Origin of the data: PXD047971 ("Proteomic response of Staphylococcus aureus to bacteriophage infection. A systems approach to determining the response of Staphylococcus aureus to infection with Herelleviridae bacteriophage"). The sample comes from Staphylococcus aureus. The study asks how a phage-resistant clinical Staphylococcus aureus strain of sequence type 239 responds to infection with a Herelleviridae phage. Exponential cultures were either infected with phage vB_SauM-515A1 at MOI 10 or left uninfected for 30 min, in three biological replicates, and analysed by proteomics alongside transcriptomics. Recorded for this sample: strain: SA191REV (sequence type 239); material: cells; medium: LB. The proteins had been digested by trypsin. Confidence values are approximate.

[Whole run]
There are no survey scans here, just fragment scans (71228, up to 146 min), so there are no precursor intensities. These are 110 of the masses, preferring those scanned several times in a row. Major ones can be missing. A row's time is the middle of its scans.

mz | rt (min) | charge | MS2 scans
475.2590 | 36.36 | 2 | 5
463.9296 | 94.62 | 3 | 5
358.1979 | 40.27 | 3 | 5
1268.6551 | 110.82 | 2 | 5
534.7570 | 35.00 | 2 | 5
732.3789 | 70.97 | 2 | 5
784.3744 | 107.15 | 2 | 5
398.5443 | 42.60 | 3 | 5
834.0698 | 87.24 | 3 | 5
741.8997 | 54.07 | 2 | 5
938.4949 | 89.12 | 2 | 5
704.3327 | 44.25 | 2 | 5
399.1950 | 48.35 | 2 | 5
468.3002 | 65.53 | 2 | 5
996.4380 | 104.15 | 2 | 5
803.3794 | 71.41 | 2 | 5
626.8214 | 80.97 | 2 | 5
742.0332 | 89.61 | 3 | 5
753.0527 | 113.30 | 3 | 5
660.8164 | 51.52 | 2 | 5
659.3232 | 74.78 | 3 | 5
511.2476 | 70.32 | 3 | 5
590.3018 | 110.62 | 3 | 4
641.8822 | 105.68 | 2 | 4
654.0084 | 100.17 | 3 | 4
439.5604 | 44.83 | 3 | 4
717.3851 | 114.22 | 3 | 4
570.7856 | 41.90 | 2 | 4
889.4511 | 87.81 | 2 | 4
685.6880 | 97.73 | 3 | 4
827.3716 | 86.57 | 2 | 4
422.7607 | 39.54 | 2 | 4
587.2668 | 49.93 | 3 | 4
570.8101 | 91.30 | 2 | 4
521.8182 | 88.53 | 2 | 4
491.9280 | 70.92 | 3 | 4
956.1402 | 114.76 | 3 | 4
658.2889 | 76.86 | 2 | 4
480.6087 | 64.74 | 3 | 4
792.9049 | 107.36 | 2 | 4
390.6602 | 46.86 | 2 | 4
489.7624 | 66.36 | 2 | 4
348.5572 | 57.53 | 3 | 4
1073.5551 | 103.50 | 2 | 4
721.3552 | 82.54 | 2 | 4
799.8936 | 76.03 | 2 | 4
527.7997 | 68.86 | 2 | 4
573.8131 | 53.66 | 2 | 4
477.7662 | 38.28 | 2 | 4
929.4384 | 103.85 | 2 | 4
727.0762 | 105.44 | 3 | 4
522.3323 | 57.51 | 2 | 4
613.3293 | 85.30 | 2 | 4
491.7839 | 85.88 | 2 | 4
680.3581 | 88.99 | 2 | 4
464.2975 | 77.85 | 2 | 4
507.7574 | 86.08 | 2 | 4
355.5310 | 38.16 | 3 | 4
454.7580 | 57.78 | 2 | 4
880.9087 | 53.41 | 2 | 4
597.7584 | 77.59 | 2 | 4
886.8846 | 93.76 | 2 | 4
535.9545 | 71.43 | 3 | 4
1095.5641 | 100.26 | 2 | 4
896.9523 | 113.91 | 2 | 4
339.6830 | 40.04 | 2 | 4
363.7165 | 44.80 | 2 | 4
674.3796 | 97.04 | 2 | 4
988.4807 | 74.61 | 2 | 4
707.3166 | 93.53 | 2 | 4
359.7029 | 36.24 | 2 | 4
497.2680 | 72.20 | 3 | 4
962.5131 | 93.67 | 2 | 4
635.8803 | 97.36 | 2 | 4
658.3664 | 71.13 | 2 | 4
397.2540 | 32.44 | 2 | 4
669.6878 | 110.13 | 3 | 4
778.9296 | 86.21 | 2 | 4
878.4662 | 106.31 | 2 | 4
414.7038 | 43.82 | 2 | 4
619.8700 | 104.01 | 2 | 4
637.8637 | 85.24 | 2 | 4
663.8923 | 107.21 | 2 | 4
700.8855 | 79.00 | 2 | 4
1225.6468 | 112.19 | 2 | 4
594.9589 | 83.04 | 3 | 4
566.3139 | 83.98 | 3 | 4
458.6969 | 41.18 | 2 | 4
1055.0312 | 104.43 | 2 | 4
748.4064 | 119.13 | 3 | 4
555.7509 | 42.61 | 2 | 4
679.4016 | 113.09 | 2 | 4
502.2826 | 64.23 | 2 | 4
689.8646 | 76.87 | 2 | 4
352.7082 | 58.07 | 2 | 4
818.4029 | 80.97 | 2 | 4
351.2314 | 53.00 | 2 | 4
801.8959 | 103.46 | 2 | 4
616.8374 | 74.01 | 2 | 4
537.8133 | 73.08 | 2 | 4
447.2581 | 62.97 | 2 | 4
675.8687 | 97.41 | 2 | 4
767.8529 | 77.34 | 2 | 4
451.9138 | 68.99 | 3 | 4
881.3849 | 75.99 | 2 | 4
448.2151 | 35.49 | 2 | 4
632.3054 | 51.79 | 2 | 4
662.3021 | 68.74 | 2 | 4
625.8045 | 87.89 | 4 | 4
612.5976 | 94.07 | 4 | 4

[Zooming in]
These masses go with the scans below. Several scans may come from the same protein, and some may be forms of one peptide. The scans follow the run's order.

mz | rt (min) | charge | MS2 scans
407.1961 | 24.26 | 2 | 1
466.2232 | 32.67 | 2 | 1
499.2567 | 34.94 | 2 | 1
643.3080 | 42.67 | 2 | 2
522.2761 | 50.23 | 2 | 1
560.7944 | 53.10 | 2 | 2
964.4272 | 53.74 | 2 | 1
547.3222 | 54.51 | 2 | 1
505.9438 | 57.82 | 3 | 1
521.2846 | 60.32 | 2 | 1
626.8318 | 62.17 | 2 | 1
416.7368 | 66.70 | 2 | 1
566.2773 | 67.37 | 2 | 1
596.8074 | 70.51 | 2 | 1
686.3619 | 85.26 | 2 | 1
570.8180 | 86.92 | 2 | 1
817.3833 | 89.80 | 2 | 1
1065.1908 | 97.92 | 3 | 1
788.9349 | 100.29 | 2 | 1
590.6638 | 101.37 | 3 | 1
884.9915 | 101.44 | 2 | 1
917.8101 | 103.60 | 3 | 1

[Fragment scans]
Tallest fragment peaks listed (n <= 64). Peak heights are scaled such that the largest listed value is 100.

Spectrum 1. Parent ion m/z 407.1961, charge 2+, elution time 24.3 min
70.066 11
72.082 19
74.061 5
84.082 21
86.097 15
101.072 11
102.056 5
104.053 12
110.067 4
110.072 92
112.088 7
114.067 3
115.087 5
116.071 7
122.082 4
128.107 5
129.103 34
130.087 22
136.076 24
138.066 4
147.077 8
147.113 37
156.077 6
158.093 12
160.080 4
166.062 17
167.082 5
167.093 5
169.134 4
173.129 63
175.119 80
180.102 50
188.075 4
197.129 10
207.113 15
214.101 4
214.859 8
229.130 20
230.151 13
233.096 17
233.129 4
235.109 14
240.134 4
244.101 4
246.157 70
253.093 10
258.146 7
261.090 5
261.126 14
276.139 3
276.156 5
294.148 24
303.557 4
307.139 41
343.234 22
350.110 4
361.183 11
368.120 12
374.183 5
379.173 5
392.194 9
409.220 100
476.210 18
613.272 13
Fragment ions: 175.119 is y_1 +R, 246.157 is y_2 +A, 361.183 is y_3 +D, 476.210 is y_4 +D, 613.272 is y_5 +H, 307.139 is y_5++, 158.093 is y_1-NH3, 229.130 is y_2-NH3, 74.061 is a_1, 173.129 is a_2, 253.093 is HD internal, 368.120 is HDD internal, 72.082 is imm V, 110.072 is imm H, 112.088 is imm R-NH3
Proposed sequence: TVHDDAR
Confidence: 0.99
From: 6-phospho-beta-galactosidase (lacG, P67767)

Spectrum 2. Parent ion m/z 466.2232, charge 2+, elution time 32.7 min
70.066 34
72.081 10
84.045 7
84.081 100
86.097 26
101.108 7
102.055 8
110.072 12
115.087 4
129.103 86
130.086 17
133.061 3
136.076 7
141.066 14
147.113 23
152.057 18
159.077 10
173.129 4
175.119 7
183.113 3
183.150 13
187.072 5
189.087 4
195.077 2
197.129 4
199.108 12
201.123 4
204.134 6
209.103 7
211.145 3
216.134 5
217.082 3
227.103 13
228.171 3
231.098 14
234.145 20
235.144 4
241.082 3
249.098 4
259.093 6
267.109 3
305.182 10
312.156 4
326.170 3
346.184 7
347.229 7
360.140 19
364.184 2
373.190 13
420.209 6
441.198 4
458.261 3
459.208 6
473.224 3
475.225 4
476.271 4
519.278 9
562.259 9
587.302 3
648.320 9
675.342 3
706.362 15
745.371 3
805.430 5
Fragment ions: 147.113 is y_1 +K, 305.182 is y_3 +GT, 420.209 is y_4 +D, 519.278 is y_5 +V, 648.320 is y_6 +E, 745.371 is y_7 +P, 373.190 is y_7++, 187.072 is b_2 +AD, 129.103 is y_1-H2O, 130.086 is y_1-NH3, 364.184 is y_7-H2O++, 159.077 is a_2, 326.170 is PEV internal, 441.198 is DPEV internal, 70.066 is imm P, 72.081 is imm V, 84.045 is imm E-H2O, 84.081 is imm K-NH3, 101.108 is imm K, 102.055 is imm E
Proposed sequence: ADPEVDGTK
Confidence: 0.99
From: Phosphoenolpyruvate carboxykinase (ATP) (pckA, P0C1S4)

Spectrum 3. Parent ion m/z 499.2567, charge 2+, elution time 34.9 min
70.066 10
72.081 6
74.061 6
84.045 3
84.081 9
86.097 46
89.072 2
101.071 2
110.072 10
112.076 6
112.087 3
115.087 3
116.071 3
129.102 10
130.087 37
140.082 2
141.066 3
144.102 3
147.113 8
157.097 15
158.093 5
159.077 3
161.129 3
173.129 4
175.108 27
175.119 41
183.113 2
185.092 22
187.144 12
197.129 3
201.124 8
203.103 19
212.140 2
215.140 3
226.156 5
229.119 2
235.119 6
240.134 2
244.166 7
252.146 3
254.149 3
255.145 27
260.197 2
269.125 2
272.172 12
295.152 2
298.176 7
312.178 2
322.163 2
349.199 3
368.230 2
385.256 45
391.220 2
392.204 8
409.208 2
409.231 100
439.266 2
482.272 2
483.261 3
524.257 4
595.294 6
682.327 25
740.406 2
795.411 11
Fragment ions: 175.119 is y_1 +R, 312.178 is y_2 +H, 409.231 is y_3 +P, 524.257 is y_4 +D, 595.294 is y_5 +A, 682.327 is y_6 +S, 795.411 is y_7 +L, 203.103 is b_2 +TT, 158.093 is y_1-NH3, 295.152 is y_2-NH3, 391.220 is y_3-H2O, 392.204 is y_3-NH3, 185.092 is b_2-H2O, 298.176 is b_3-H2O, 74.061 is a_1, 175.108 is a_2, 141.066 is SA-H2O internal, 159.077 is SA internal, 173.129 is LS-CO internal, 183.113 is LS-H2O internal, 187.144 is TL-CO internal, 197.129 is TL-H2O internal, 201.124 is LS internal, 215.140 is TL internal, 235.119 is PH internal, 70.066 is imm P, 86.097 is imm L/I, 110.072 is imm H, 112.087 is imm R-NH3
Proposed sequence: TTLSADPHR
Confidence: 0.99
From: Phosphoenolpyruvate carboxykinase (ATP) (pckA, P0C1S4)

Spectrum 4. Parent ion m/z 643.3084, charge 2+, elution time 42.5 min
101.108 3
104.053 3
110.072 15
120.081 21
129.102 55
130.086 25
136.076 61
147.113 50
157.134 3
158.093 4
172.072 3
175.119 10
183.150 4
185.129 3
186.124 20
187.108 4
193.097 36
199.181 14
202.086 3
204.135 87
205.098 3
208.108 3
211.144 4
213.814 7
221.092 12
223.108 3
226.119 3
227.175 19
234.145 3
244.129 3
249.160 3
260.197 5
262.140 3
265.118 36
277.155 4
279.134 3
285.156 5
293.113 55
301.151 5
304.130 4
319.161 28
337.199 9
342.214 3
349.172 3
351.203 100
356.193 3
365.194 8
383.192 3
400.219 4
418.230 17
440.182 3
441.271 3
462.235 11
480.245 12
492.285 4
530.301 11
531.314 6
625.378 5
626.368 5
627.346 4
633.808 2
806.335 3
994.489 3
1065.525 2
Fragment ions: 147.113 is y_1 +K, 260.197 is y_2 +L, 492.285 is y_4 +TM, 994.489 is y_9, 1065.525 is y_10 +A, 221.092 is b_2 +GY, 129.102 is y_1-H2O, 130.086 is y_1-NH3, 193.097 is a_2, 101.108 is imm K, 104.053 is imm M, 136.076 is imm Y
Proposed sequence: GYAGSDKDTMLK
Confidence: 0.90
From: Phosphoenolpyruvate carboxykinase (ATP) (pckA, P0C1S4)

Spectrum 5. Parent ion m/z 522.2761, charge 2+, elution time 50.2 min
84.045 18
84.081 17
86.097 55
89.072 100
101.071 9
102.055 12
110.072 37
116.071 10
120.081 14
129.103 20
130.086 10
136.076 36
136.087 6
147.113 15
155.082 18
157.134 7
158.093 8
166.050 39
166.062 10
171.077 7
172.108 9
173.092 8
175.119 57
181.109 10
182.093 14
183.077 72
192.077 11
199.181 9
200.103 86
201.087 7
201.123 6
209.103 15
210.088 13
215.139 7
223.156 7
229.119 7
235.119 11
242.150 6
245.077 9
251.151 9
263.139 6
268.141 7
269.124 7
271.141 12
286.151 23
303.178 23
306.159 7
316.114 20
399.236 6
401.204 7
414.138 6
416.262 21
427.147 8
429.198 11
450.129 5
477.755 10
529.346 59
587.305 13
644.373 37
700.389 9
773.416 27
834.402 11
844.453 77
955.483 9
Fragment ions: 175.119 is y_1 +R, 303.178 is y_2 +Q, 416.262 is y_3 +I, 529.346 is y_4 +L, 644.373 is y_5 +D, 773.416 is y_6 +E, 844.453 is y_7 +A, 200.103 is b_2 +AQ, 271.141 is b_3 +A, 158.093 is y_1-NH3, 286.151 is y_2-NH3, 399.236 is y_3-NH3, 955.483 is y_8-NH3, 477.755 is y_8-H2O++, 182.093 is b_2-H2O, 183.077 is b_2-NH3, 172.108 is a_2, 173.092 is AE-CO internal, 201.087 is AE internal, 201.123 is DL-CO internal, 229.119 is DL internal, 242.150 is IQ internal, 245.077 is ED internal, 316.114 is AED internal, 429.198 is AEDL internal, 84.045 is imm E-H2O, 86.097 is imm L/I, 101.071 is imm Q, 102.055 is imm E
Proposed sequence: AQAEDLIQR
Confidence: 0.99
From: Phosphoenolpyruvate carboxykinase (ATP) (pckA, P0C1S4)

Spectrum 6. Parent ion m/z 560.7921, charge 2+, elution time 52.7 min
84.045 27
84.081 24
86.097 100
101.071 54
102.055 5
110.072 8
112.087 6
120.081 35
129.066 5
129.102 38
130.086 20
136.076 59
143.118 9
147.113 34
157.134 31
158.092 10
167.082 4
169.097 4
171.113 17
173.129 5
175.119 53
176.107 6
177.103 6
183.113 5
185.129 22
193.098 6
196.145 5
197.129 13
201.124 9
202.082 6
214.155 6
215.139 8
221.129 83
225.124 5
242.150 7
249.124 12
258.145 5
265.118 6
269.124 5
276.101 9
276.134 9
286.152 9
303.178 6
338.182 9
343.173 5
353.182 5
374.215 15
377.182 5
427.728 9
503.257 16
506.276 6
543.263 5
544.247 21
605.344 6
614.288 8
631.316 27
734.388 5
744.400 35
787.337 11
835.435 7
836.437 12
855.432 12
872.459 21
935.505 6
Fragment ions: 175.119 is y_1 +R, 303.178 is y_2 +Q, 374.215 is y_3 +A, 503.257 is y_4 +E, 631.316 is y_5 +Q, 744.400 is y_6 +L, 872.459 is y_7 +Q, 249.124 is b_2 +TF, 377.182 is b_3 +Q, 158.092 is y_1-NH3, 286.152 is y_2-NH3, 614.288 is y_5-NH3, 855.432 is y_7-NH3, 427.728 is y_7-H2O++, 221.129 is a_2, 214.155 is QL-CO internal, 242.150 is QL internal, 276.134 is FQ internal, 84.045 is imm E-H2O, 86.097 is imm L/I, 101.071 is imm Q, 102.055 is imm E, 112.087 is imm R-NH3, 120.081 is imm F
Proposed sequence: TFQLQEAQR
Confidence: 0.99
From: Global transcriptional regulator Spx (spx, P60378)

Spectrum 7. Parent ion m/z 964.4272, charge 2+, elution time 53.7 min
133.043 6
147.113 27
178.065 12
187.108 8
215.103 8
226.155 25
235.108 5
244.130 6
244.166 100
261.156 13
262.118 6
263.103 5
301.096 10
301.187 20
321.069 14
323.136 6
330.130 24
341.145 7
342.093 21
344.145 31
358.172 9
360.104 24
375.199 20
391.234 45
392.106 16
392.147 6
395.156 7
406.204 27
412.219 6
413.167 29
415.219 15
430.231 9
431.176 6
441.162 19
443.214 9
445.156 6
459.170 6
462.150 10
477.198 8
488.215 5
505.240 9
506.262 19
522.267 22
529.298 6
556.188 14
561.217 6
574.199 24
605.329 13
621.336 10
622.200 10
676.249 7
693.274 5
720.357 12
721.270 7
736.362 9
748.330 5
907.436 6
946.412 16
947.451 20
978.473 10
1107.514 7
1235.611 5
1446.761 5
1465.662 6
Fragment ions: none made
Proposed sequence: not identified
A peptide near this m/z would explain some peaks: C[Carbamidomethyl]C[Carbamidomethyl]AADDKEAC[Carbamidomethyl]FAVEGPK/2 at m/z 964.40, with 147.113 is y_1, 244.166 is y_2, 301.187 is y_3, 321.069 is b_2, 392.106 is b_3, 430.231 is y_4, 529.298 is y_5, 907.436 is y_8, 978.473 is y_9, 1107.514 is y_10, 1235.611 is y_11, 1465.662 is y_13

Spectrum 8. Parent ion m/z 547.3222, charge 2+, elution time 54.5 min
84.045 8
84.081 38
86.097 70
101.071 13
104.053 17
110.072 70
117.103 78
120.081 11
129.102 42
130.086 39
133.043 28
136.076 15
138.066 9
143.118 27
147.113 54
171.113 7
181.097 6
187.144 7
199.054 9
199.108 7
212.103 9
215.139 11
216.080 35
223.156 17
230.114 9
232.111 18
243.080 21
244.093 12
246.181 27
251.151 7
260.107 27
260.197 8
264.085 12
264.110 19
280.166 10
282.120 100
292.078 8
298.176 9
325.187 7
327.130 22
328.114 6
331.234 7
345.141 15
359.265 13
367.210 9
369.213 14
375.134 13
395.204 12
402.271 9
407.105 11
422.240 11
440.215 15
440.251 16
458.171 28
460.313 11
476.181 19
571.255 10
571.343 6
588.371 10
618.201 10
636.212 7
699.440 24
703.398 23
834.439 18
Fragment ions: 147.113 is y_1 +K, 260.197 is y_2 +I, 331.234 is y_3 +A, 251.151 is b_2 +HL, 834.439 is b_8, 129.102 is y_1-H2O, 130.086 is y_1-NH3, 223.156 is a_2, 84.081 is imm K-NH3, 86.097 is imm L/I, 110.072 is imm H
Proposed sequence: HLNVIADAIK
Confidence: 0.50
Not ruled out: none of these (confidence 0.50)
From: 6-phospho-beta-galactosidase (lacG, P67767), if the peptide is right

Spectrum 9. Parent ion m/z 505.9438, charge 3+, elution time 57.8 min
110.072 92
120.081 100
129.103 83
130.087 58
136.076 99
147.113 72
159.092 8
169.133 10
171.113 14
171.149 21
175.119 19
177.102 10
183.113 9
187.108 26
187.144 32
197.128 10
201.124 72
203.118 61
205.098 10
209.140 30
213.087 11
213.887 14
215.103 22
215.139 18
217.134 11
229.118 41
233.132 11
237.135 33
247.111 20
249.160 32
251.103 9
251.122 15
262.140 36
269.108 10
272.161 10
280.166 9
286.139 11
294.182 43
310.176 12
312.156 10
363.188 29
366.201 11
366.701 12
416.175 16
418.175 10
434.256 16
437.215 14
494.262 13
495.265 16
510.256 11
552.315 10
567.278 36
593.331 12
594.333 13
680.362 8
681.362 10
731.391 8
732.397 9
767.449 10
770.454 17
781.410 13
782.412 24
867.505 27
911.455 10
Fragment ions: 147.113 is y_1 +K, 770.454 is y_7, 867.505 is y_8 +P, 434.256 is y_8++, 129.103 is y_1-H2O, 130.087 is y_1-NH3, 249.160 is a_2, 286.139 is DVA internal, 136.076 is imm Y
Proposed sequence: YLDVASPGAERPIK
Confidence: 0.60
Not ruled out: PVTDPLM[Oxidation]KRVSEK (confidence 0.10); none of these (confidence 0.30)
The fragments do not clearly separate these candidates.
From: Ribosome maturation factor RimP (rimP, P67220), if the peptide is right

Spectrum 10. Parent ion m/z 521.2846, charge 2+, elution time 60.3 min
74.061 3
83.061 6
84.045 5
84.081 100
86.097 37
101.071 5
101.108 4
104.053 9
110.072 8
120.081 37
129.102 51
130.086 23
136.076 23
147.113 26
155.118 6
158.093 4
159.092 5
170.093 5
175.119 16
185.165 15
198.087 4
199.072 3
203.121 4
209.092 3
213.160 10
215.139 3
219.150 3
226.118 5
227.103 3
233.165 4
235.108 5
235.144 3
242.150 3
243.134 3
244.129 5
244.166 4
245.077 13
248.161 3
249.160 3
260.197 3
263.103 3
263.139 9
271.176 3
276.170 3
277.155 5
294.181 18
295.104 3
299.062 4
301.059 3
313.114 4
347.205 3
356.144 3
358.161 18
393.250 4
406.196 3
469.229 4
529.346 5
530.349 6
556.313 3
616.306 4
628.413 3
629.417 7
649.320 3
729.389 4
Fragment ions: 147.113 is y_1 +K, 294.181 is y_2 +F, 393.250 is y_3 +V, 556.313 is y_4 +Y, 244.129 is b_2 +KD, 649.320 is b_5 +ELY, 129.102 is y_1-H2O, 130.086 is y_1-NH3, 276.170 is y_2-H2O, 277.155 is y_2-NH3, 226.118 is b_2-H2O, 227.103 is b_2-NH3, 356.144 is b_3-NH3, 469.229 is b_4-NH3, 101.108 is a_1, 358.161 is DEL internal, 406.196 is ELY internal, 84.045 is imm E-H2O, 84.081 is imm K-NH3, 86.097 is imm L/I, 120.081 is imm F, 136.076 is imm Y
Proposed sequence: KDELYVFK
Confidence: 0.99
From: Phosphoenolpyruvate carboxykinase (ATP) (pckA, P0C1S4)

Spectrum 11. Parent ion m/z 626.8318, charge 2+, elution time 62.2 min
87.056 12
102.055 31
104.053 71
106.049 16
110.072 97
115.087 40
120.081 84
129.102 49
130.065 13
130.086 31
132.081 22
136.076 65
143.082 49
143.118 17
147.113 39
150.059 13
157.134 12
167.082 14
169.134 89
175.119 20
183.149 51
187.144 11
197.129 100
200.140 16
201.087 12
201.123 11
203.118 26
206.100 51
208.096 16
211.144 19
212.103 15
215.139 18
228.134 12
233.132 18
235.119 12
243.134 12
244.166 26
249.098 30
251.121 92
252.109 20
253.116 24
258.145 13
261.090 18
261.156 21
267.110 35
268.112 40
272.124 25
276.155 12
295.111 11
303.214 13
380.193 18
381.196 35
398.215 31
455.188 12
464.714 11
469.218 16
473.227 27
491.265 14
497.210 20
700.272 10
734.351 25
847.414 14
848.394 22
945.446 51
Fragment ions: 147.113 is y_1 +K, 261.156 is y_2 +N, 398.215 is y_3 +H, 143.082 is b_2 +AA, 272.124 is b_3 +E, 129.102 is y_1-H2O, 130.086 is y_1-NH3, 115.087 is a_2, 87.056 is imm N, 102.055 is imm E, 110.072 is imm H
Proposed sequence: AAELEDIIHNK
Confidence: 0.99
From: 6-phospho-beta-galactosidase (lacG, P67767)
Likely co-fragmented peptide: VPLPNGGEMNVK/2 at m/z 627.83, with 197.129 is b_2, 491.265 is y_4, 734.351 is y_7, 848.394 is y_8, 945.446 is y_9

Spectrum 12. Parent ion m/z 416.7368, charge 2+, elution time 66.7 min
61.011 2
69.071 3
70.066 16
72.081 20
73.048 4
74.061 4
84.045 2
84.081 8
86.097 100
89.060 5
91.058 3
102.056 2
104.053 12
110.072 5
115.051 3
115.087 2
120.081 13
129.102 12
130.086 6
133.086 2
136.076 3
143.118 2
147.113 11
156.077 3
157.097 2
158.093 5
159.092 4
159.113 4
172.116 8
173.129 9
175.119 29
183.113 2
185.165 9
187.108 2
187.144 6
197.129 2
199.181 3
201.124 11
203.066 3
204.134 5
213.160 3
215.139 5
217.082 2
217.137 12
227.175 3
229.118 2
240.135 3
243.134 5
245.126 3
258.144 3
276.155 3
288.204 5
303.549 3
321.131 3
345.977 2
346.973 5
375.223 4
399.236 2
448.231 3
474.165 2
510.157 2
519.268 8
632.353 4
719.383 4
Fragment ions: 175.119 is y_1 +R, 448.231 is y_3 +WS, 519.268 is y_4 +A, 632.353 is y_5 +I, 719.383 is y_6 +S, 201.124 is b_2 +IS, 158.093 is y_1-NH3, 245.126 is y_2-NH3, 183.113 is b_2-H2O, 173.129 is a_2, 86.097 is imm L/I, 159.092 is imm W
Proposed sequence: ISIAWSR
Confidence: 0.99
From: 6-phospho-beta-galactosidase (lacG, P67767)

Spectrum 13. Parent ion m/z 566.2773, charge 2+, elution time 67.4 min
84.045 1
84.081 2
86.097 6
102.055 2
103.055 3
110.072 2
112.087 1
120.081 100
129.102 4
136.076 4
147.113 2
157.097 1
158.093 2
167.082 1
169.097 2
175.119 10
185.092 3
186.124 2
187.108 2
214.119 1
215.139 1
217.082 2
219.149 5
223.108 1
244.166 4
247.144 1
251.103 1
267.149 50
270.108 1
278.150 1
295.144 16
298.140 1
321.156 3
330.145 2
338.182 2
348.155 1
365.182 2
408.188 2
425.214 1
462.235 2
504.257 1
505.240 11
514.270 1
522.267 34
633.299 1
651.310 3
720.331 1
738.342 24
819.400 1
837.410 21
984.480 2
Fragment ions: 175.119 is y_1 +R, 338.182 is y_2 +Y, 425.214 is y_3 +S, 522.267 is y_4 +P, 651.310 is y_5 +E, 738.342 is y_6 +S, 837.410 is y_7 +V, 984.480 is y_8 +F, 295.144 is b_2 +FF, 158.093 is y_1-NH3, 321.156 is y_2-NH3, 408.188 is y_3-NH3, 504.257 is y_4-H2O, 505.240 is y_4-NH3, 633.299 is y_5-H2O, 720.331 is y_6-H2O, 819.400 is y_7-H2O, 267.149 is a_2, 157.097 is PS-CO internal, 167.082 is PS-H2O internal, 169.097 is VS-H2O internal, 185.092 is PS internal, 187.108 is VS internal, 217.082 is SE internal, 219.149 is FV-CO internal, 223.108 is SY-CO internal, 247.144 is FV internal, 251.103 is SY internal, 330.145 is PSY-H2O internal, 348.155 is PSY internal, 84.045 is imm E-H2O, 102.055 is imm E, 112.087 is imm R-NH3, 120.081 is imm F, 136.076 is imm Y
Proposed sequence: FFVSEPSYR
Confidence: 0.99
From: Phosphoenolpyruvate carboxykinase (ATP) (pckA, P0C1S4)

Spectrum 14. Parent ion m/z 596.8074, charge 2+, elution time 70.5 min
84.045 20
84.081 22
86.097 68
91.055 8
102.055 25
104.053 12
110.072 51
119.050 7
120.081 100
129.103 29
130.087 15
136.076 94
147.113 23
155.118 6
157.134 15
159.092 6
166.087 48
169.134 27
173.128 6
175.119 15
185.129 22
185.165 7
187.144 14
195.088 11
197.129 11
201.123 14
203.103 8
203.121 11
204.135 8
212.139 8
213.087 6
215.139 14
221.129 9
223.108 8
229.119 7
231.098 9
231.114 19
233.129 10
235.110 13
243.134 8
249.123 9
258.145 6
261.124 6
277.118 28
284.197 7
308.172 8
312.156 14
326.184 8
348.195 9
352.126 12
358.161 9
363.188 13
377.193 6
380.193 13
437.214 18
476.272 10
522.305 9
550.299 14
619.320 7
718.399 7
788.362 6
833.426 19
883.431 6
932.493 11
Fragment ions: 147.113 is y_1 +K, 363.188 is y_3 +SE, 476.272 is y_4 +L, 718.399 is y_6 +LE, 833.426 is y_7 +D, 932.493 is y_8 +V, 261.124 is b_2 +YP, 129.103 is y_1-H2O, 130.087 is y_1-NH3, 258.145 is y_2-H2O, 233.129 is a_2, 312.156 is PVD internal, 358.161 is DLE internal, 84.045 is imm E-H2O, 84.081 is imm K-NH3, 86.097 is imm L/I, 102.055 is imm E, 136.076 is imm Y
Proposed sequence: YPVDLELSEK
Confidence: 0.99
From: 6-phospho-beta-galactosidase (lacG, P67767)

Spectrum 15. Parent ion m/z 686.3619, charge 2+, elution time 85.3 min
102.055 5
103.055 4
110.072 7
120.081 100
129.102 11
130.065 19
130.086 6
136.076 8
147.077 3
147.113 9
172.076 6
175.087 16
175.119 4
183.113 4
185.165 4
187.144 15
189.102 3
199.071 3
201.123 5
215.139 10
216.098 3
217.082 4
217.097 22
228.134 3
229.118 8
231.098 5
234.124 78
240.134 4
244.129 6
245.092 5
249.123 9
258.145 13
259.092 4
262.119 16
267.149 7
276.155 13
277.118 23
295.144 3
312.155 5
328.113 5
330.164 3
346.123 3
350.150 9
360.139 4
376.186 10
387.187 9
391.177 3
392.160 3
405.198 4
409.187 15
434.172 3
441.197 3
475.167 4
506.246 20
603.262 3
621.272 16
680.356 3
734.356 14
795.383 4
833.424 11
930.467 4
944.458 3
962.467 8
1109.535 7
Fragment ions: 147.113 is y_1 +K, 833.424 is y_7, 930.467 is y_8 +P, 215.139 is b_2 +TI, 129.102 is y_1-H2O, 130.086 is y_1-NH3, 244.129 is y_2-H2O, 187.144 is a_2
Proposed sequence: TILNPINAWSDK
Confidence: 0.50
Not ruled out: none of these (confidence 0.50)
From: Phosphoenolpyruvate carboxykinase (ATP) (pckA, P0C1S4), if the peptide is right

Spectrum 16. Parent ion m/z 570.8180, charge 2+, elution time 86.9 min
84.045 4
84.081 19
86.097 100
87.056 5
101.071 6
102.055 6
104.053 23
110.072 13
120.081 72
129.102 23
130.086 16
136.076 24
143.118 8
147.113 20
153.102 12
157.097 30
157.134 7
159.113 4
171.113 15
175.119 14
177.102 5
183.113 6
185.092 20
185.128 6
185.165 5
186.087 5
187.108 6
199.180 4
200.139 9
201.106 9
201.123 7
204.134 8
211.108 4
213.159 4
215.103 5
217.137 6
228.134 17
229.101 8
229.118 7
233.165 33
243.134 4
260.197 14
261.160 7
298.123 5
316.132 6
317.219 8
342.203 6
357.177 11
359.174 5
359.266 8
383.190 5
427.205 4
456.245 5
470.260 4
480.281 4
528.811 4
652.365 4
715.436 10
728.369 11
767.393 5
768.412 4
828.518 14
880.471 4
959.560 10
Fragment ions: 147.113 is y_1 +K, 204.134 is y_2 +G, 317.219 is y_3 +L, 480.281 is y_4 +Y, 652.365 is y_6 +AT, 767.393 is y_7 +D, 880.471 is y_8 +L, 261.160 is b_2 +FI, 129.102 is y_1-H2O, 130.086 is y_1-NH3, 187.108 is y_2-NH3, 233.165 is a_2, 143.118 is LG-CO internal, 171.113 is LG internal, 201.123 is LD-CO internal, 229.118 is LD internal, 342.203 is ILD internal, 84.081 is imm K-NH3, 86.097 is imm L/I, 120.081 is imm F, 136.076 is imm Y
Proposed sequence: FILDATYLGK
Confidence: 0.99
From: 6-phospho-beta-galactosidase (lacG, P67767)

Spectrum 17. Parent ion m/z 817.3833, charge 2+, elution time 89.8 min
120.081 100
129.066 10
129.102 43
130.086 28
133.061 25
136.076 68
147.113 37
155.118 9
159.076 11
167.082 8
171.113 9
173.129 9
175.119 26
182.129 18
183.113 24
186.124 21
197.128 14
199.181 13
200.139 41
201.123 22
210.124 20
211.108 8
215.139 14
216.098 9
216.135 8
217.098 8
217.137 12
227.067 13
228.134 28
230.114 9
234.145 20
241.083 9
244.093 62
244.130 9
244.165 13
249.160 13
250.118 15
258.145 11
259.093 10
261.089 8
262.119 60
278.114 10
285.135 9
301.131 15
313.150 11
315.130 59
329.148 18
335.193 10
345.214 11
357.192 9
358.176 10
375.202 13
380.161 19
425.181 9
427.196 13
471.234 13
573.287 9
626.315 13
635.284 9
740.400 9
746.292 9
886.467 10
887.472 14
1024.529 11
Fragment ions: 147.113 is y_1 +K, 234.145 is y_2 +S, 335.193 is y_3 +T, 626.315 is y_6 +SGF, 886.467 is y_8 +FL, 244.093 is b_2 +DQ, 315.130 is b_3 +A, 746.292 is b_6 +MYH, 129.102 is y_1-H2O, 130.086 is y_1-NH3, 216.135 is y_2-H2O, 227.067 is b_2-NH3, 216.098 is a_2, 258.145 is LSG internal, 120.081 is imm F, 136.076 is imm Y, 887.472 is y_8 isotope
Proposed sequence: DQAMYHFLSGFTSK isolated at M+2
Confidence: 0.99
From: Phosphoenolpyruvate carboxykinase (ATP) (pckA, P0C1S4)

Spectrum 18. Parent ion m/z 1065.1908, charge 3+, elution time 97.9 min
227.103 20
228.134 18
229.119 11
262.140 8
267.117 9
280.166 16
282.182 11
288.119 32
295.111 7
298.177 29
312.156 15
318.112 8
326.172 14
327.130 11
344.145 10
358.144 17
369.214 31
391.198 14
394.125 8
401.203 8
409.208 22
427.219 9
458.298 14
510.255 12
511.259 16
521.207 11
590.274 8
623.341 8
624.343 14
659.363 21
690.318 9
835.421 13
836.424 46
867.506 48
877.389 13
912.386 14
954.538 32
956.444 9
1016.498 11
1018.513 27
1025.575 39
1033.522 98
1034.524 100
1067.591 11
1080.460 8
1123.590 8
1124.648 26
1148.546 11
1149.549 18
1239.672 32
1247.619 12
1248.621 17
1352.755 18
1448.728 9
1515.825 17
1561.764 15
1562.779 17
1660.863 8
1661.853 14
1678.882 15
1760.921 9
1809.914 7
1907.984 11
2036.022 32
Fragment ions: 867.506 is y_8, 954.538 is y_9 +S, 1025.575 is y_10 +A, 1124.648 is y_11 +V, 1239.672 is y_12 +D, 1352.755 is y_13 +L, 1515.825 is y_14 +Y, 1678.882 is y_15 +Y, 1809.914 is y_16 +M, 2036.022 is y_18 +PE, 1018.513 is y_18++, 1123.590 is y_20++ +PI, 401.203 is b_4, 1660.863 is y_15-H2O, 1661.853 is y_15-NH3, 312.156 is b_3-H2O, 288.119 is SEA internal, 318.112 is AMD internal, 326.172 is DPI internal, 327.130 is NDP internal, 358.144 is PEM internal, 511.259 is PGAER internal, 521.207 is PEMY internal
Proposed sequence: ISEAMDANDPIPEMYYLDVASPGAERPIK isolated at M+1
Confidence: 0.85
Not ruled out: ISEAMDAN[Deamidated]DPIPEMYYLDVASPGAERPIK (confidence 0.05)
Either deamidation, or the instrument picked a heavier isotope.
From: Ribosome maturation factor RimP (rimP, P67220)

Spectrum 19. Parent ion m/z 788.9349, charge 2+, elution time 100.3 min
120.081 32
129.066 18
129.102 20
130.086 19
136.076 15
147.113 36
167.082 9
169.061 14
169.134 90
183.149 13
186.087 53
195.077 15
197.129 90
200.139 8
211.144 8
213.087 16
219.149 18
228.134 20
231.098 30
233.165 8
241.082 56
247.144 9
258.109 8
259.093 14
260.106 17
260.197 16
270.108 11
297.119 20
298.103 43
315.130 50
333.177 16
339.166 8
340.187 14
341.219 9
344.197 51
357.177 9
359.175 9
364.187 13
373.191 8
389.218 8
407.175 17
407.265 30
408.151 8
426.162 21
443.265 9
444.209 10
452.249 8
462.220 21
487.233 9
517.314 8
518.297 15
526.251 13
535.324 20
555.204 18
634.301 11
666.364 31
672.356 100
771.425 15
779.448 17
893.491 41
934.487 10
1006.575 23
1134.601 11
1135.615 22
Fragment ions: 147.113 is y_1 +K, 333.177 is y_3 +GE, 462.220 is y_4 +E, 672.356 is y_6 +PI, 771.425 is y_7 +V, 934.487 is y_8 +Y, 1134.601 is y_10 +SL, 197.129 is b_2 +PV, 344.197 is b_3 +F, 443.265 is b_4 +V, 129.102 is y_1-H2O, 130.086 is y_1-NH3, 444.209 is y_4-H2O, 169.134 is a_2, 340.187 is PIE internal, 364.187 is SLY internal, 526.251 is PIEGE internal, 120.081 is imm F, 136.076 is imm Y
Proposed sequence: PVFVSLYVPIEGEK
Confidence: 0.99
From: Ribosome maturation factor RimP (rimP, P67220)

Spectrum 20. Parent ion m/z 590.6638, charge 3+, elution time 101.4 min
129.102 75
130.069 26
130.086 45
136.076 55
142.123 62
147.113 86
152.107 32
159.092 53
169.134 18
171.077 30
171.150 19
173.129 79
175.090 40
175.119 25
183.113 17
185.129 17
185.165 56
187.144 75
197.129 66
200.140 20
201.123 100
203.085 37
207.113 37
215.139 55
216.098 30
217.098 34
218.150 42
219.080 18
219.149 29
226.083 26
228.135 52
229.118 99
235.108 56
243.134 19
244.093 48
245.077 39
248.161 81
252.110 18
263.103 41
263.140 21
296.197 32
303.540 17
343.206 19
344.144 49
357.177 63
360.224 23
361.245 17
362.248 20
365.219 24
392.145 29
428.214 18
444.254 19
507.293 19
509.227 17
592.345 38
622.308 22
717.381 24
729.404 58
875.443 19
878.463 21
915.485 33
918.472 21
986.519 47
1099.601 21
Fragment ions: 147.113 is y_1 +K, 218.150 is y_2 +A, 365.219 is y_3 +F, 183.113 is y_3++, 592.345 is y_5 +NL, 729.404 is y_6 +H, 915.485 is y_7 +W, 986.519 is y_8 +A, 1099.601 is y_9 +L, 215.139 is b_2 +LT, 129.102 is y_1-H2O, 130.086 is y_1-NH3, 200.140 is y_2-H2O, 201.123 is y_2-NH3, 197.129 is b_2-H2O, 296.197 is b_3-H2O, 187.144 is a_2, 357.177 is INE internal, 428.214 is NELA internal, 509.227 is AWHN internal, 159.092 is imm W
Proposed sequence: LTVINELAWHNLFAK isolated at M+1
Confidence: 0.99
From: Phosphoenolpyruvate carboxykinase (ATP) (pckA, P0C1S4)

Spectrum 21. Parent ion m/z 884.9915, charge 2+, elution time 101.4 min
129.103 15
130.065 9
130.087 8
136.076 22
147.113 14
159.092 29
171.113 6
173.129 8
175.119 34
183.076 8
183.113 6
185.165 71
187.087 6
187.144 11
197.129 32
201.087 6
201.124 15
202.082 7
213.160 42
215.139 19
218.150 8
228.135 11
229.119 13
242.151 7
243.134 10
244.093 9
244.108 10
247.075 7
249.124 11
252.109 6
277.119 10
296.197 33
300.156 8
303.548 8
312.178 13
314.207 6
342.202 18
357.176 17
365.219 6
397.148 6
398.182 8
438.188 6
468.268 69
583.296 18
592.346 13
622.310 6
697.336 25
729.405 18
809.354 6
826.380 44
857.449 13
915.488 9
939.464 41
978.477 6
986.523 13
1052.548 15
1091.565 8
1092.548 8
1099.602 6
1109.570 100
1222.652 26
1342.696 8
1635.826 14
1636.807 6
Fragment ions: 147.113 is y_1 +K, 218.150 is y_2 +A, 365.219 is y_3 +F, 592.346 is y_5 +NL, 729.405 is y_6 +H, 915.488 is y_7 +W, 986.523 is y_8 +A, 1099.602 is y_9 +L, 1342.696 is y_11 +NE, 215.139 is b_2 +LT, 314.207 is b_3 +V, 129.103 is y_1-H2O, 130.087 is y_1-NH3, 201.124 is y_2-NH3, 197.129 is b_2-H2O, 296.197 is b_3-H2O, 187.144 is a_2, 357.176 is INE internal, 438.188 is WHN internal, 159.092 is imm W
Proposed sequence: LTVINELAWHNLFAK
Confidence: 0.99
From: Phosphoenolpyruvate carboxykinase (ATP) (pckA, P0C1S4)

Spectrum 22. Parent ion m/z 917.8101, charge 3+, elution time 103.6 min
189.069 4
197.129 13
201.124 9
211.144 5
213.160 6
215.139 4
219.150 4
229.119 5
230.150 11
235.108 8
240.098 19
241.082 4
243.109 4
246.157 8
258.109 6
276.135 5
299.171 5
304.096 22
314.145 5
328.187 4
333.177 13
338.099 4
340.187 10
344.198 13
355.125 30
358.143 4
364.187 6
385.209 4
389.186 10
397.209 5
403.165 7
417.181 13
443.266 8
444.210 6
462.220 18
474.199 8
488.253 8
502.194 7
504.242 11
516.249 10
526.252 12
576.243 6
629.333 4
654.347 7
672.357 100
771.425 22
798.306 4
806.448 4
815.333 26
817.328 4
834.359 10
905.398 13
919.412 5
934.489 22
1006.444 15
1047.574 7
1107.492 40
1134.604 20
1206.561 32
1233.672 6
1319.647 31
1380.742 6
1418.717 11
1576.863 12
Relative to scan 19, this peptide measures about 1174.55 Da heavier. Shared peaks include scan 19's y_3, y_4, y_6, y_7, y_8 and y_10.
Fragment ions: 333.177 is y_3 +GEK, 462.220 is y_4 +E, 672.357 is y_6 +PI, 771.425 is y_7 +V, 934.489 is y_8 +Y, 1047.574 is y_9 +L, 1134.604 is y_10 +S, 1233.672 is y_11 +V, 1380.742 is y_12 +F, 1576.863 is y_14 +PV, 258.109 is b_2 +EQ, 444.210 is y_4-H2O, 654.347 is y_6-H2O, 240.098 is b_2-H2O, 241.082 is b_2-NH3, 355.125 is b_3-H2O, 502.194 is b_4-H2O, 815.333 is b_7-H2O, 197.129 is PV internal, 201.124 is SL internal, 211.144 is PI internal, 215.139 is IT internal, 230.150 is TK internal, 243.109 is QN internal, 276.135 is FQ internal, 299.171 is NAI internal, 314.145 is QNA internal, 340.187 is PIE internal, 344.198 is PVF internal, 364.187 is SLY internal, 397.209 is PIEG internal, 443.266 is PVFV internal, 526.252 is PIEGE internal
Proposed sequence: EQDFQNAITKPVFVSLYVPIEGEK
Confidence: 0.90
From: Ribosome maturation factor RimP (rimP, P67220)
Likely co-fragmented peptide: GMDIVIVTTANTDEEAR/2 at m/z 917.94, with 189.069 is b_2, 246.157 is y_2, 304.096 is b_3, 417.181 is b_4, 504.242 is y_4, 516.249 is b_5, 629.333 is b_6, 834.359 is y_7, 905.398 is y_8, 1006.444 is y_9, 1107.492 is y_10, 1206.561 is y_11, 1319.647 is y_12, 1418.717 is y_13

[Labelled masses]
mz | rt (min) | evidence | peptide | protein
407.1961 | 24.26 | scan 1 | TVHDDAR | lacG
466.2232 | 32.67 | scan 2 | ADPEVDGTK | pckA
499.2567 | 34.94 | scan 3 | TTLSADPHR | pckA
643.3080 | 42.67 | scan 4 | GYAGSDKDTMLK | pckA
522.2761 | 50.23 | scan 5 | AQAEDLIQR | pckA
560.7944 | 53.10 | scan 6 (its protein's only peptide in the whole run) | TFQLQEAQR | spx (rests on one peptide)
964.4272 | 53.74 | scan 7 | unlabelled | -
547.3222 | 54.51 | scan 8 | HLNVIADAIK (only a guess) | lacG, if the peptide is right
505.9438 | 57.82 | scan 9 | YLDVASPGAERPIK (uncertain) | rimP, if the peptide is right
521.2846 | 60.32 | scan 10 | KDELYVFK | pckA
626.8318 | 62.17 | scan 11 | AAELEDIIHNK | lacG
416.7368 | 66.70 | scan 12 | ISIAWSR | lacG
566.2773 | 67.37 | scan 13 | FFVSEPSYR | pckA
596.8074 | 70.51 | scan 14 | YPVDLELSEK | lacG
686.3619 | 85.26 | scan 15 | TILNPINAWSDK (uncertain) | pckA, if the peptide is right
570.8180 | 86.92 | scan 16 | FILDATYLGK | lacG
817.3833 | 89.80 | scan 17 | DQAMYHFLSGFTSK isolated at M+2 | pckA
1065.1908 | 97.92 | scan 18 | ISEAMDANDPIPEMYYLDVASPGAERPIK isolated at M+1 | rimP
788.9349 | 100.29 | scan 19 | PVFVSLYVPIEGEK | rimP
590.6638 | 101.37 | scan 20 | LTVINELAWHNLFAK isolated at M+1 | pckA
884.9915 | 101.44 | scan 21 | LTVINELAWHNLFAK | pckA
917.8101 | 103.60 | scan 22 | EQDFQNAITKPVFVSLYVPIEGEK | rimP

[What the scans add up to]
- Scans 1, 11, 12, 14 and 16: 5 peptides of 6-phospho-beta-galactosidase (lacG, P67767). These scans cover residues 56-65, 73-79, 234-254 and 390-396 of its 470 residues. Scan 8 may belong here too.
- Scans 2, 3, 4, 5, 10, 13, 17, 20 and 21: 8 peptides of Phosphoenolpyruvate carboxykinase (ATP) (pckA, P0C1S4). These scans cover residues 64-72, 103-137, 166-174, 243-251, 364-377 and 499-507 of its 530 residues. Scan 15 may belong here too.
- Scans 18, 19 and 22: 3 peptides of Ribosome maturation factor RimP (rimP, P67220). These scans cover residues 59-87 and 89-112 of its 155 residues. Scan 9 may belong here too.